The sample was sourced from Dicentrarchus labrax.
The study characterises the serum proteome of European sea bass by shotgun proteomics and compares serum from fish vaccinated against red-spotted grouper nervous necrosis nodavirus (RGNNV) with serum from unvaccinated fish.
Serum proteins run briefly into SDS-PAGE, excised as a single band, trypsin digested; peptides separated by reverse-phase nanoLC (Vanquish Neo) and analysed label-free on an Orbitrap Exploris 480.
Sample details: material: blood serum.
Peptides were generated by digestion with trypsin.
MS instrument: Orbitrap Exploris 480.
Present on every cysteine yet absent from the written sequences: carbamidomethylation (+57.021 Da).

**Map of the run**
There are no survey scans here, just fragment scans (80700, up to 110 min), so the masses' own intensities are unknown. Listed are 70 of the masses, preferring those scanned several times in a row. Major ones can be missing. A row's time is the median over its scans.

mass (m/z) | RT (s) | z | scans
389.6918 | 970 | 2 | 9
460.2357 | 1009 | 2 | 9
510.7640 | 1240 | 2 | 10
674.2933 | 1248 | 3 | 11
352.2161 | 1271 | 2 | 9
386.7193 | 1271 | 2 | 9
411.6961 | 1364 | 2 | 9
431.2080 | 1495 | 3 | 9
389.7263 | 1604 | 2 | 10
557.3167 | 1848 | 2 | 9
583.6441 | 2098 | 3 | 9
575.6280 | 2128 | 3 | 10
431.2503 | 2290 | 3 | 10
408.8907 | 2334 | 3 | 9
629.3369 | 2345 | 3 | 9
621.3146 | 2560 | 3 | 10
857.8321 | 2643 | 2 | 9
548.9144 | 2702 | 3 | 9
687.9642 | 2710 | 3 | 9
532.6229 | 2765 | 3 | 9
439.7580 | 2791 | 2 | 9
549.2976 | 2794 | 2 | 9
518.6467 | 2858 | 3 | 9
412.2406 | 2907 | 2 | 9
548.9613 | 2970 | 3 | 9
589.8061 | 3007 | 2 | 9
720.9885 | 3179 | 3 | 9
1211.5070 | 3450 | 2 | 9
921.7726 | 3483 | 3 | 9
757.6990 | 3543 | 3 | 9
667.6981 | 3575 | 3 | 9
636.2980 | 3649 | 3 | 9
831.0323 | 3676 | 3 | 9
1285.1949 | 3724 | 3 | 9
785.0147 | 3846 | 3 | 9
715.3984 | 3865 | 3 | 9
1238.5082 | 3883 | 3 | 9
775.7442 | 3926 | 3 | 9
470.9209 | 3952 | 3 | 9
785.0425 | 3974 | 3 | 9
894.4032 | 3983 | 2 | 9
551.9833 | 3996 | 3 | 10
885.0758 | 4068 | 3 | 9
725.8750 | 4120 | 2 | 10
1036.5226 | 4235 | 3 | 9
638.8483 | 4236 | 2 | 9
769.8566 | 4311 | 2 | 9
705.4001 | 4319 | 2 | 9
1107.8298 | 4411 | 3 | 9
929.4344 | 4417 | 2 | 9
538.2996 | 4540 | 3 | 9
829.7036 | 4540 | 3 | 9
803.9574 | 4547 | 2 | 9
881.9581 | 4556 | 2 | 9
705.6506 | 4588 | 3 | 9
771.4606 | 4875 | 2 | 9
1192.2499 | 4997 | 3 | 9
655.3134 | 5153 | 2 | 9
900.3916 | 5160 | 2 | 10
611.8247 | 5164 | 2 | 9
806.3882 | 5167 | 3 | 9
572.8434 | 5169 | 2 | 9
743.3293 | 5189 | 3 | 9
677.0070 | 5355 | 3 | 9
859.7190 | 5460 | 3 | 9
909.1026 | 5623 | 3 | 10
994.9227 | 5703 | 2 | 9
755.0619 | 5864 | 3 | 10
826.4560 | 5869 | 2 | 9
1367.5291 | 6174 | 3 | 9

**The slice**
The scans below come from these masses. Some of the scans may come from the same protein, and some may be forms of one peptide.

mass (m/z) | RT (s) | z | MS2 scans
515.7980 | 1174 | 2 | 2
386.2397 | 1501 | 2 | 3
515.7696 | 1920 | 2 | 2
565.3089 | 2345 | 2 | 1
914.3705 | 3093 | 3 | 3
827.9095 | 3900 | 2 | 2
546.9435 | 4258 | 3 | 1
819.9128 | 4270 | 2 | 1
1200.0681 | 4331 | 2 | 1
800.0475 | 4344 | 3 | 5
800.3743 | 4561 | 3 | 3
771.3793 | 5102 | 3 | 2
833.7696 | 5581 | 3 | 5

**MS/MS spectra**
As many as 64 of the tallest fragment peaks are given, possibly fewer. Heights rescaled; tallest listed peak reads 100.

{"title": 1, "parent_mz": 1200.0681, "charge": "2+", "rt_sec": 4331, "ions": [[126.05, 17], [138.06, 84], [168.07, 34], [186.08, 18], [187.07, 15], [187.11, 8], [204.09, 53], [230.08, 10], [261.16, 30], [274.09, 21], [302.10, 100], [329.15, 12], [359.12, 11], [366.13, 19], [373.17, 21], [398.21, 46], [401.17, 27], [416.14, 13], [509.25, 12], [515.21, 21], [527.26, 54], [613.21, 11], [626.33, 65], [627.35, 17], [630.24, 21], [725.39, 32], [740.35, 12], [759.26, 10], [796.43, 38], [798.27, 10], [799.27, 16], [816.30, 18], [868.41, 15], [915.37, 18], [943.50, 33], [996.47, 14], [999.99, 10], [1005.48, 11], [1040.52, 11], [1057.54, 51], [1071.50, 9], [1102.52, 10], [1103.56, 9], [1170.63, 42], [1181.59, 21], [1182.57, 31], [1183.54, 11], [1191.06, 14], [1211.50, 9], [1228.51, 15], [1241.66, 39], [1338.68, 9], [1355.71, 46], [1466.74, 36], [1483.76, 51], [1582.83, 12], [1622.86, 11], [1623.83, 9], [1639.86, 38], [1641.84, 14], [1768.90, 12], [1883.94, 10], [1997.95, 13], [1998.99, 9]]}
Peak assignments: 261.16 (y2+) | 398.21 (y3+) | 527.26 (y4+) | 626.33 (y5+) | 725.39 (y6+) | 796.43 (y7+) | 943.50 (y8+) | 1057.54 (y9+) | 1170.63 (y10+) | 1241.66 (y11+) | 1355.71 (y12+) | 1483.76 (y13+) | 1582.83 (y14+) | 1639.86 (y15+) | 1768.90 (y16+) | 1883.94 (y17+) | 1997.95 (y18+) | 187.07 (b2+) | 302.10 (b3+) | 401.17 (b4+) | 515.21 (b5+) | 630.24 (b6+) | 816.30 (b8+) | 915.37 (b9+) | 1228.51 (b12+) | 509.25 (y4-H2O+) | 1040.52 (y9-NH3+) | 1338.68 (y12-NH3+) | 1466.74 (y13-NH3+) | 613.21 (b6-NH3+) | 799.27 (b8-NH3+) | 373.17 (a4+) | 1191.06 (parent-NH3++) | 230.08 (internal-ND) | 329.15 (internal-DVN) | 359.12 (internal-NDE) | 416.14 (internal-NDEG)
ID: DADVNDEGVQNALNFAVVEHNK as its M+1 isotope
P(correct): 99%
Source protein: Cystatin C (amyloid angiopathy and cerebral hemorrhage) (A0A8C4DDY2)

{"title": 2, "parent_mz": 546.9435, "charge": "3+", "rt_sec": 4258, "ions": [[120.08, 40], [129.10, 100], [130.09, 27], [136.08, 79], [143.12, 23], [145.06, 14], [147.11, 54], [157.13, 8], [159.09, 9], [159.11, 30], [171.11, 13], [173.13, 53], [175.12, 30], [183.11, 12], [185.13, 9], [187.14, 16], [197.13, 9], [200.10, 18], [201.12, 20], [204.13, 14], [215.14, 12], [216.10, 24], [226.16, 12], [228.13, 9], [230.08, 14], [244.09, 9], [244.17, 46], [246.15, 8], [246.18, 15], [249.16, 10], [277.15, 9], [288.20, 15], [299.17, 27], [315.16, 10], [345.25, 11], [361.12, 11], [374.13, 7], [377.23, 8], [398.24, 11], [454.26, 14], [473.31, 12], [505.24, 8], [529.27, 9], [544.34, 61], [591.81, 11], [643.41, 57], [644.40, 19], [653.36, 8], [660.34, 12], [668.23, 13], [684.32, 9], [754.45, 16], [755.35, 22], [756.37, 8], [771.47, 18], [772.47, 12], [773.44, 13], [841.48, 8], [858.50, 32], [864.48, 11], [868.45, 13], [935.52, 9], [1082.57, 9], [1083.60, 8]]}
Peak assignments: 147.11 (y1+) | 246.18 (y2+) | 173.13 (y3++) | 473.31 (y4+) | 544.34 (y5+) | 643.41 (y6+) | 771.47 (y7+) | 858.50 (y8+) | 145.06 (b2+) | 374.13 (b4+) | 668.23 (b6+) | 129.10 (y1-H2O+) | 130.09 (y1-NH3+) | 754.45 (y7-NH3+) | 841.48 (y8-NH3+) | 299.17 (internal-QVA) | 315.16 (internal-SQV) | 361.12 (internal-NDM) | 136.08 (imm Y)
ID: GSNDMYLSQVAQVVK
P(correct): 99%
Source protein: Cystatin C (amyloid angiopathy and cerebral hemorrhage) (A0A8C4DDY2)

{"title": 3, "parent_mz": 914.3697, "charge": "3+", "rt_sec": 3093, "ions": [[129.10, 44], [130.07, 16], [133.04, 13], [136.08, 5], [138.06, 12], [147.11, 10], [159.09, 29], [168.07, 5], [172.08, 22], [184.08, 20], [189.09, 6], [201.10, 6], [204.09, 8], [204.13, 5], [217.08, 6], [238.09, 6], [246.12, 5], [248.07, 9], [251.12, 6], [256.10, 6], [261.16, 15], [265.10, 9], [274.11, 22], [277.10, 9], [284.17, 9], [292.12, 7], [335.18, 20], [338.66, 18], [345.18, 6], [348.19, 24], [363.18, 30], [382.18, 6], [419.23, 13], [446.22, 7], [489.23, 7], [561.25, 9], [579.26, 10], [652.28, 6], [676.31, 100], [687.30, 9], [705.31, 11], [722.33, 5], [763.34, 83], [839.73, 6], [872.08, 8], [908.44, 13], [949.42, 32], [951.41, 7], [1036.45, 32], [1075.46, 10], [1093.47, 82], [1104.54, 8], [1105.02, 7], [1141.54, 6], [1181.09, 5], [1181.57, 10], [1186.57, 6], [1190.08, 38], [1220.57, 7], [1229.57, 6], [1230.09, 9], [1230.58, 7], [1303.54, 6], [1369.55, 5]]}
Peak assignments: none made
ID: no peptide assigned

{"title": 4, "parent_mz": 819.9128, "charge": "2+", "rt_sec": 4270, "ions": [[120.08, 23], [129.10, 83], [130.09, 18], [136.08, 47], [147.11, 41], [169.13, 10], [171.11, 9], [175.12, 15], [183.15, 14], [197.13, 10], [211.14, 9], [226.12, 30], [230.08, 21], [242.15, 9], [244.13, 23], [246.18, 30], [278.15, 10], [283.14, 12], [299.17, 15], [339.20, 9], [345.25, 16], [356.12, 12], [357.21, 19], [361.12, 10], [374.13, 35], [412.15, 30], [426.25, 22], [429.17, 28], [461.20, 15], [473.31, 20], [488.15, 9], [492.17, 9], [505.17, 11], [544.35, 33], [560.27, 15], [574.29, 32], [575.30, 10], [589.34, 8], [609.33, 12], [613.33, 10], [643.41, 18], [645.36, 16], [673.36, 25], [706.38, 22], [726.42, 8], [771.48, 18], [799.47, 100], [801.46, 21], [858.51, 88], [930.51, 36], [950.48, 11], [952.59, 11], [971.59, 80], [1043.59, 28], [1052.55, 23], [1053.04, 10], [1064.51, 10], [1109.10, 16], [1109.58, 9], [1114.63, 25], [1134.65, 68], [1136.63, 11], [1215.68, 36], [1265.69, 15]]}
Same neutral mass as scan 2, in a different charge state and at about the same time. Recurring here: scan 2's b4+, y1+, y2+, y4+, y5+, y6+, y7+ and y8+.
Peak assignments: 147.11 (y1+) | 246.18 (y2+) | 345.25 (y3+) | 473.31 (y4+) | 544.35 (y5+) | 643.41 (y6+) | 771.48 (y7+) | 858.51 (y8+) | 971.59 (y9+) | 1134.65 (y10+) | 1265.69 (y11+) | 374.13 (b4+) | 505.17 (b5+) | 129.10 (y1-H2O+) | 130.09 (y1-NH3+) | 356.12 (b4-H2O+) | 488.15 (b5-NH3+) | 299.17 (internal-QVA) | 361.12 (internal-NDM) | 136.08 (imm Y)
ID: GSNDMYLSQVAQVVK
P(correct): 99%
Source protein: Cystatin C (amyloid angiopathy and cerebral hemorrhage) (A0A8C4DDY2)

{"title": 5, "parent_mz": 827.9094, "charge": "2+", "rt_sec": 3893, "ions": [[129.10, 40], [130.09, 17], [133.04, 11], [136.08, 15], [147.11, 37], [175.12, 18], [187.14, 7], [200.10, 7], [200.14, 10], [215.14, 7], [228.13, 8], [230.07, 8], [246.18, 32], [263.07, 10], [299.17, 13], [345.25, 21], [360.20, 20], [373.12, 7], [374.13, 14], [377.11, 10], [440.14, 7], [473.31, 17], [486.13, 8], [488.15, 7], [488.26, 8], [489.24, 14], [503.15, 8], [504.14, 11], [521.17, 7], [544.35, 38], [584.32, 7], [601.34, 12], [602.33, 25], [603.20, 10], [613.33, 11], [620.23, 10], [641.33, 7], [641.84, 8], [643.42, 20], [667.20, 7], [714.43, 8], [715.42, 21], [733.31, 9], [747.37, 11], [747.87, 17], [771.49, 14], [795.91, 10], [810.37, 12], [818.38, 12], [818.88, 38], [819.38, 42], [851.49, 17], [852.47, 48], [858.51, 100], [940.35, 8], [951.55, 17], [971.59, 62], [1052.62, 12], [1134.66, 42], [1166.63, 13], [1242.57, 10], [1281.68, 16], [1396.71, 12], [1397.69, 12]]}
Against scan 4, the neutral mass is about 15.99 Da heavier. Recurring here: scan 4's y2+, y3+, y4+, y5+, y6+, y8+, y9+ and y10+. Shifted by that mass: that scan's b5+ to 521.17, y11+ to 1281.68.
Peak assignments: 147.11 (y1+) | 246.18 (y2+) | 345.25 (y3+) | 473.31 (y4+) | 544.35 (y5+) | 643.42 (y6+) | 858.51 (y8+) | 971.59 (y9+) | 1134.66 (y10+) | 1281.68 (y11+) | 1396.71 (y12+) | 374.13 (b4+) | 521.17 (b5+) | 129.10 (y1-H2O+) | 130.09 (y1-NH3+) | 747.37 (y13-NH3++) | 503.15 (b5-H2O+) | 504.14 (b5-NH3+) | 620.23 (b6-CH4SO+) | 667.20 (b6-NH3+) | 733.31 (b7-CH4SO+) | 795.91 (parent-CH4SO++) | 200.10 (internal-AQ) | 200.14 (internal-QV-CO) | 228.13 (internal-QV) | 263.07 (internal-DM(ox)) | 299.17 (internal-QVA) | 377.11 (internal-NDM(ox)) | 136.08 (imm Y) | 747.87 (y13-NH3++ iso1)
ID: GSNDM(ox)YLSQVAQVVK
P(correct): 99%
Source protein: Cystatin C (amyloid angiopathy and cerebral hemorrhage) (A0A8C4DDY2)

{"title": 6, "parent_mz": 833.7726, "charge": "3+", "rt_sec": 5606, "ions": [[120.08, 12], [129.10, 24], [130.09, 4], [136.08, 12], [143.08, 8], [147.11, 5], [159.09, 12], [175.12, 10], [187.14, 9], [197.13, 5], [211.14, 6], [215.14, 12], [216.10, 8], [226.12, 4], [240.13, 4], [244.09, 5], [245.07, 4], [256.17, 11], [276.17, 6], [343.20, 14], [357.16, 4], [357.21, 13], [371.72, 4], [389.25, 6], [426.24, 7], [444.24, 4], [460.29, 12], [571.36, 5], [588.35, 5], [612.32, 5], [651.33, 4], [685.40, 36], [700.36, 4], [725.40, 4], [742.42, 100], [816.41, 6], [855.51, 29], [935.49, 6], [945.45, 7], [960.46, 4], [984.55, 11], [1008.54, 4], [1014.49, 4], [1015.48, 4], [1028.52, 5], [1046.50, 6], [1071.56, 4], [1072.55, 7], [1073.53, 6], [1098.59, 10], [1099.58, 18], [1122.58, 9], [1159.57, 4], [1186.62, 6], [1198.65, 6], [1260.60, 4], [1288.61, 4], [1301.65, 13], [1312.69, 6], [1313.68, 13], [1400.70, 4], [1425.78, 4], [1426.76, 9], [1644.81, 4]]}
Peak assignments: none made
ID: unknown
Some peaks fit a peptide that may have been co-isolated: AAITSWWEKIDVNEIGPQALTR [z=3] - 143.08 (b2+) | 175.12 (y1+) | 256.17 (b3+) | 276.17 (y2+) | 357.21 (b4+) | 389.25 (y3+) | 460.29 (y4+) | 588.35 (y5+) | 685.40 (y6+) | 742.42 (y7+) | 855.51 (y8+) | 945.45 (b8+) | 984.55 (y9+) | 1098.59 (y10+) | 1186.62 (b10+) | 1301.65 (b11+) | 1312.69 (y12+)

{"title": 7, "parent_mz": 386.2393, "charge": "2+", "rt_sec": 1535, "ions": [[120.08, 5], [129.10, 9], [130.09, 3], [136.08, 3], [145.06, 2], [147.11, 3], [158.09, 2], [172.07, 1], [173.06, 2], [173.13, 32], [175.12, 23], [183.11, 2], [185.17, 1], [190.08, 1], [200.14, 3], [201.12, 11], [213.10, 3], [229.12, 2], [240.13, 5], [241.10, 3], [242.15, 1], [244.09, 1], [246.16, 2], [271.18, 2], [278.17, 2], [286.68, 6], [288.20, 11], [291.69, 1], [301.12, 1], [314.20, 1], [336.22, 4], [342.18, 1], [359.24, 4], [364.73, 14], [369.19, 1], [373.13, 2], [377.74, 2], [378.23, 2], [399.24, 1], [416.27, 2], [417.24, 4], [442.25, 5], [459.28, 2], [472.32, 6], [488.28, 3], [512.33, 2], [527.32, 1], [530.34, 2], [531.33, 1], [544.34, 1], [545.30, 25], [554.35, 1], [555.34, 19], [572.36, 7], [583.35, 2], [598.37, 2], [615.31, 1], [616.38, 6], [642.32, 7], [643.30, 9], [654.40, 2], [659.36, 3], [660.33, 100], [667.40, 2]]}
Peak assignments: 175.12 (y1+) | 288.20 (y2+) | 359.24 (y3+) | 472.32 (y4+) | 229.12 (b2+) | 158.09 (y1-NH3+) | 271.18 (y2-NH3+) | 201.12 (a2+)
ID: VEALALR
P(correct): 40%
Alternative assignments: QVAQVVK (25%)

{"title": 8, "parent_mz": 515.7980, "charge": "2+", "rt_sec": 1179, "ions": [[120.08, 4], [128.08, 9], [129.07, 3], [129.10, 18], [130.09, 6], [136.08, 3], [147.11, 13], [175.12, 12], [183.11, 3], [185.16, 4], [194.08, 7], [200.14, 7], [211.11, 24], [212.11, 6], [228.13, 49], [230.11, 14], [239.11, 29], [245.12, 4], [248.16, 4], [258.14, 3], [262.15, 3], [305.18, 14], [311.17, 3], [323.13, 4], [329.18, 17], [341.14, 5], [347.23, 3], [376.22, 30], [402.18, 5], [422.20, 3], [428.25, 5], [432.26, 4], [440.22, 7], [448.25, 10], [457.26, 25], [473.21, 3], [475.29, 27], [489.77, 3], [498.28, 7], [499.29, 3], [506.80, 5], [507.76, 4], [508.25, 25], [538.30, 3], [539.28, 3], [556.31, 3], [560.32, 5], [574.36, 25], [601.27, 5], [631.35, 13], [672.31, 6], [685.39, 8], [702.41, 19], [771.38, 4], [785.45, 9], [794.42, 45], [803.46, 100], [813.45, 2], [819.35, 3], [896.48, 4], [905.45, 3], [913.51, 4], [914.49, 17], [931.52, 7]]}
Peak assignments: 147.11 (y1+) | 248.16 (y2+) | 305.18 (y3+) | 376.22 (y4+) | 475.29 (y5+) | 574.36 (y6+) | 702.41 (y7+) | 803.46 (y8+) | 931.52 (y9+) | 228.13 (b2+) | 329.18 (b3+) | 556.31 (b5+) | 129.10 (y1-H2O+) | 130.09 (y1-NH3+) | 685.39 (y7-NH3+) | 785.45 (y8-H2O+) | 913.51 (y9-H2O+) | 914.49 (y9-NH3+) | 457.26 (y9-H2O++) | 211.11 (b2-NH3+) | 311.17 (b3-H2O+) | 440.22 (b4-NH3+) | 538.30 (b5-H2O+) | 539.28 (b5-NH3+) | 200.14 (a2+) | 506.80 (parent-H2O++) | 129.07 (internal-AG) | 230.11 (internal-QT) | 428.25 (internal-TQVV)
ID: VQTQVVAGTK
P(correct): 99%
Source protein: Cystatin C (amyloid angiopathy and cerebral hemorrhage) (A0A8C4DDY2)

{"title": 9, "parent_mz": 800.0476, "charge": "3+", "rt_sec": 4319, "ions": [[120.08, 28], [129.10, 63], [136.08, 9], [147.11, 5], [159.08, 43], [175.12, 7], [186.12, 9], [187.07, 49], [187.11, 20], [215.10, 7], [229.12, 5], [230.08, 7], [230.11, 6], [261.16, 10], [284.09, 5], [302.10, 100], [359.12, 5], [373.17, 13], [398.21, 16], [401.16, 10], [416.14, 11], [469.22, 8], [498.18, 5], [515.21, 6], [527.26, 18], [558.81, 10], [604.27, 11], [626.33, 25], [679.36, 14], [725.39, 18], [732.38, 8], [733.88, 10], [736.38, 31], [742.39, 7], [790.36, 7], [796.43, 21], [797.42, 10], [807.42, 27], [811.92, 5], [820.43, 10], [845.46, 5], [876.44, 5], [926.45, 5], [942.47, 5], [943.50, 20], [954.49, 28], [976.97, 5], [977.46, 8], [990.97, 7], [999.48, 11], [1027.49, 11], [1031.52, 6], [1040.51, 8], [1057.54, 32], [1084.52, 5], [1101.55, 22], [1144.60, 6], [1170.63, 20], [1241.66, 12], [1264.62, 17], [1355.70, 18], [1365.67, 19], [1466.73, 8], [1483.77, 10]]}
Peak assignments: 147.11 (y1+) | 261.16 (y2+) | 398.21 (y3+) | 527.26 (y4+) | 626.33 (y5+) | 725.39 (y6+) | 796.43 (y7+) | 943.50 (y8+) | 1057.54 (y9+) | 1170.63 (y10+) | 1241.66 (y11+) | 1355.70 (y12+) | 1483.77 (y13+) | 742.39 (y13++) | 820.43 (y15++) | 942.47 (y17++) | 999.48 (y18++) | 187.07 (b2+) | 302.10 (b3+) | 401.16 (b4+) | 515.21 (b5+) | 129.10 (y1-H2O+) | 1040.51 (y9-NH3+) | 1466.73 (y13-NH3+) | 733.88 (y13-NH3++) | 811.92 (y15-NH3++) | 876.44 (y16-NH3++) | 990.97 (y18-NH3++) | 284.09 (b3-H2O+) | 498.18 (b5-NH3+) | 159.08 (a2+) | 373.17 (a4+) | 187.11 (internal-DV-CO) | 215.10 (internal-DV) | 229.12 (internal-VE) | 230.08 (internal-ND) | 359.12 (internal-NDE) | 416.14 (internal-NDEG) | 120.08 (imm F)
ID: DADVNDEGVQNALNFAVVEHNK
P(correct): 99%
Source protein: Cystatin C (amyloid angiopathy and cerebral hemorrhage) (A0A8C4DDY2)

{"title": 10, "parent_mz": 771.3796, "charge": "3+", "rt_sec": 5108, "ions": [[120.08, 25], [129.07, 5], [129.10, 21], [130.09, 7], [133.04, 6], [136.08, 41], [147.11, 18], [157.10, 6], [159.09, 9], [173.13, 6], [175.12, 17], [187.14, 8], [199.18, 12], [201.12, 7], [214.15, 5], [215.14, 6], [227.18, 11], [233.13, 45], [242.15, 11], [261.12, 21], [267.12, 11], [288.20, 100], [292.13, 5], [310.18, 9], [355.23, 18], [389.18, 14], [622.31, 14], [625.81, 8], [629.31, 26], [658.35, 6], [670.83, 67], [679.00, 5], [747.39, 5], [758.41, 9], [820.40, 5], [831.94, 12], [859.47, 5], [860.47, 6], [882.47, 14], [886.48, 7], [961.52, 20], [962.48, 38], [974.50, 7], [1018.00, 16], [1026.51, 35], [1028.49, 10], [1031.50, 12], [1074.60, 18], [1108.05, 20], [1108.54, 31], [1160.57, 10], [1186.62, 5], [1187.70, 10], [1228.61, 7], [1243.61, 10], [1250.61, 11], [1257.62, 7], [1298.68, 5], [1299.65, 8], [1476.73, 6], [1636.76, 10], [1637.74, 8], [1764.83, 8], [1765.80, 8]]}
Peak assignments: 175.12 (y1+) | 288.20 (y2+) | 886.48 (y7+) | 658.35 (y10++) | 758.41 (y12++) | 831.94 (y13++) | 882.47 (y14++) | 962.48 (y15++) | 1026.51 (y16++) | 1108.05 (y17++) | 261.12 (b2+) | 389.18 (b3+) | 1298.68 (y10-NH3+) | 1018.00 (y16-NH3++) | 233.13 (a2+) | 173.13 (internal-TV-CO) | 201.12 (internal-TV) | 292.13 (internal-YQ) | 120.08 (imm F) | 133.04 (imm C(cam)) | 136.08 (imm Y) | 159.09 (imm W)
ID: PYQCTFTVWSRPWLSDIR
P(correct): 99%
Source protein: Cystatin C (amyloid angiopathy and cerebral hemorrhage) (A0A8C4DDY2)

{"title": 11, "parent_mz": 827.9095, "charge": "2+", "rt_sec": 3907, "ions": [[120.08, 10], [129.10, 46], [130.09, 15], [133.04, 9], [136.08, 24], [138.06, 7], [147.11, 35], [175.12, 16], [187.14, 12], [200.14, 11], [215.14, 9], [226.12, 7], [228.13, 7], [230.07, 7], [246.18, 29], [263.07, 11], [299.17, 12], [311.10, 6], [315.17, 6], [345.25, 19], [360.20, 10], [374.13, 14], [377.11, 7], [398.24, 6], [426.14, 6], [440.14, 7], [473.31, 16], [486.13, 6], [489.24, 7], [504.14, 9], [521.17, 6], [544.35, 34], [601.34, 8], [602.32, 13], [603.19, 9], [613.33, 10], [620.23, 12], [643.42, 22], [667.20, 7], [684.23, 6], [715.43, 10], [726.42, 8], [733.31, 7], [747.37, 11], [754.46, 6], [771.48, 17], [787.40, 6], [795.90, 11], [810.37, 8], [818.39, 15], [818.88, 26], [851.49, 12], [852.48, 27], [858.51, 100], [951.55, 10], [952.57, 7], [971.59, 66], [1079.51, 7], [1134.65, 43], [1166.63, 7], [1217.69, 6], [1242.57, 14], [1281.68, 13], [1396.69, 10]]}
The same precursor as scan 5 and at about the same time. Shared peaks include that scan's y3+, y4+, y5+, y6+, y8+, y9+, y10+ and y11+.
Peak assignments: 147.11 (y1+) | 246.18 (y2+) | 345.25 (y3+) | 473.31 (y4+) | 544.35 (y5+) | 643.42 (y6+) | 858.51 (y8+) | 971.59 (y9+) | 1134.65 (y10+) | 1281.68 (y11+) | 374.13 (b4+) | 521.17 (b5+) | 684.23 (b6+) | 129.10 (y1-H2O+) | 130.09 (y1-NH3+) | 1217.69 (y11-CH4SO+) | 747.37 (y13-NH3++) | 504.14 (b5-NH3+) | 620.23 (b6-CH4SO+) | 667.20 (b6-NH3+) | 733.31 (b7-CH4SO+) | 200.14 (internal-QV-CO) | 228.13 (internal-QV) | 263.07 (internal-DM(ox)) | 299.17 (internal-QVA) | 315.17 (internal-SQV) | 398.24 (internal-VAQV) | 136.08 (imm Y)
ID: GSNDM(ox)YLSQVAQVVK
P(correct): 99%
Source protein: Cystatin C (amyloid angiopathy and cerebral hemorrhage) (A0A8C4DDY2)

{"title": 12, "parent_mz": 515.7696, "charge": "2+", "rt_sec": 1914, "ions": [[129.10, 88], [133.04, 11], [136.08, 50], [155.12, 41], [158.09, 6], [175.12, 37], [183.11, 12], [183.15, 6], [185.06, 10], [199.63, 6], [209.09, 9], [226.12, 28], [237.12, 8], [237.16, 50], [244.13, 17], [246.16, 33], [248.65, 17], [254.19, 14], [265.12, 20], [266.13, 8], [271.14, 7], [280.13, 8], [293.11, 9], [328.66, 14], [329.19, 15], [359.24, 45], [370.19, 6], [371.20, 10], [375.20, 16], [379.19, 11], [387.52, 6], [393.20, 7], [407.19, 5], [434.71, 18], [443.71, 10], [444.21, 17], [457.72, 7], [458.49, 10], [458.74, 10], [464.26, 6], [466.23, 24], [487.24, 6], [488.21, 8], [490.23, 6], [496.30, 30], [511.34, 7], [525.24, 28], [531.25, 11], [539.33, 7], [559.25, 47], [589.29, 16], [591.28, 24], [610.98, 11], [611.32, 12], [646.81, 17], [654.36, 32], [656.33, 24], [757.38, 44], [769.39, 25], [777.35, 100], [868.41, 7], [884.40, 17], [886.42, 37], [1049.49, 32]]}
Peak assignments: none made
ID: no peptide assigned

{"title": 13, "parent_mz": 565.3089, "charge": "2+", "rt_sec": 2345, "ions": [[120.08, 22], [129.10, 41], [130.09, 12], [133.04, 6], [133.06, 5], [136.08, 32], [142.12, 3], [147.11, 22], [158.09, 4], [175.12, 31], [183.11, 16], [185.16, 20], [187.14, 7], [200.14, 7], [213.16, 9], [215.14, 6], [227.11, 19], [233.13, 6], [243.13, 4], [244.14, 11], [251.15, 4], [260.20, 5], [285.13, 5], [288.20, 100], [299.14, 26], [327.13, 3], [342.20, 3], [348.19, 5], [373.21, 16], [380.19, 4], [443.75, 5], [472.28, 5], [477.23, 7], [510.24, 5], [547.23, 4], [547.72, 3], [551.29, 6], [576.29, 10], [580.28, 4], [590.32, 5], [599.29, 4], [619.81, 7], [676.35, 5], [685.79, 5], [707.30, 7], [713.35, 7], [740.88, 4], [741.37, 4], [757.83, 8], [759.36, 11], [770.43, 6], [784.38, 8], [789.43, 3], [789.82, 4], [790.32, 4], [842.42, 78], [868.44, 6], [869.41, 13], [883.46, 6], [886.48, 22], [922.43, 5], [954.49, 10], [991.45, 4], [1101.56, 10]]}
Compared with scan 10, this peptide measures about 1182.51 Da lighter. Recurring here: that scan's y1+, y2+ and y7+.
Peak assignments: 175.12 (y1+) | 288.20 (y2+) | 789.43 (y6+) | 886.48 (y7+) | 443.75 (y7++) | 244.14 (b2+) | 842.42 (b7+) | 158.09 (y1-NH3+) | 227.11 (b2-NH3+) | 510.24 (b4-NH3+) | 599.29 (internal-PWLSD)
ID: SRPWLSDIR
P(correct): 95%
Source protein: Cystatin C (amyloid angiopathy and cerebral hemorrhage) (A0A8C4DDY2)

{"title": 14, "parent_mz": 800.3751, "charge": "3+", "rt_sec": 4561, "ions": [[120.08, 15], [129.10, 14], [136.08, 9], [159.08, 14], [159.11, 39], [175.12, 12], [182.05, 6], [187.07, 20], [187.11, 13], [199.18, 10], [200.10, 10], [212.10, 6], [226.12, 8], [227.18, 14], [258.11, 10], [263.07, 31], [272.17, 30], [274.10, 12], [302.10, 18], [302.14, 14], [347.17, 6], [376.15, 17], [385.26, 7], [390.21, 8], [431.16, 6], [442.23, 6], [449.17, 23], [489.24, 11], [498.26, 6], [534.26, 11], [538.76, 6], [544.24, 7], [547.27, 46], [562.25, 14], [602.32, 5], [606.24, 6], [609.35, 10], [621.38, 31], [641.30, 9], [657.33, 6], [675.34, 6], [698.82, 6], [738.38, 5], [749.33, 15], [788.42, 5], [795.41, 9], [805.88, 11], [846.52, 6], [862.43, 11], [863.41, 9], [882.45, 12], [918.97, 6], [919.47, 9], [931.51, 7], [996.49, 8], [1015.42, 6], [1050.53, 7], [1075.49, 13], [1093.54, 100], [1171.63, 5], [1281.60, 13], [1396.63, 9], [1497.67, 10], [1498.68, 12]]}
Peak assignments: none made
ID: none found

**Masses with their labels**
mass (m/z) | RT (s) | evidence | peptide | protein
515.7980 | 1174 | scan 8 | VQTQVVAGTK | Cystatin C (amyloid angiopathy and cerebral hemorrhage) (A0A8C4DDY2)
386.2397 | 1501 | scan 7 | VEALALR (only a guess) | -
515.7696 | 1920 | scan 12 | unknown | -
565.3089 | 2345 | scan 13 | SRPWLSDIR | Cystatin C (amyloid angiopathy and cerebral hemorrhage) (A0A8C4DDY2)
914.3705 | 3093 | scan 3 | unknown | -
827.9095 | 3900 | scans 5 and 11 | GSNDM(ox)YLSQVAQVVK | Cystatin C (amyloid angiopathy and cerebral hemorrhage) (A0A8C4DDY2)
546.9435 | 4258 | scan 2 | GSNDMYLSQVAQVVK | Cystatin C (amyloid angiopathy and cerebral hemorrhage) (A0A8C4DDY2)
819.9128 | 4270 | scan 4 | GSNDMYLSQVAQVVK | Cystatin C (amyloid angiopathy and cerebral hemorrhage) (A0A8C4DDY2)
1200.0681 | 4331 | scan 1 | DADVNDEGVQNALNFAVVEHNK as its M+1 isotope | Cystatin C (amyloid angiopathy and cerebral hemorrhage) (A0A8C4DDY2)
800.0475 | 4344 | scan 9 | DADVNDEGVQNALNFAVVEHNK | Cystatin C (amyloid angiopathy and cerebral hemorrhage) (A0A8C4DDY2)
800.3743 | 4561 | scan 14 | unknown | -
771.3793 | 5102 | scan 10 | PYQCTFTVWSRPWLSDIR | Cystatin C (amyloid angiopathy and cerebral hemorrhage) (A0A8C4DDY2)
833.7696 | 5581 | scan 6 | unknown | -

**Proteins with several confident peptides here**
- Scans 1, 2, 4, 5, 8, 9, 10, 11 and 13: 5 peptides of Cystatin C (amyloid angiopathy and cerebral hemorrhage) (A0A8C4DDY2). These scans cover residues 10-56 and 86-103 of its 109 residues.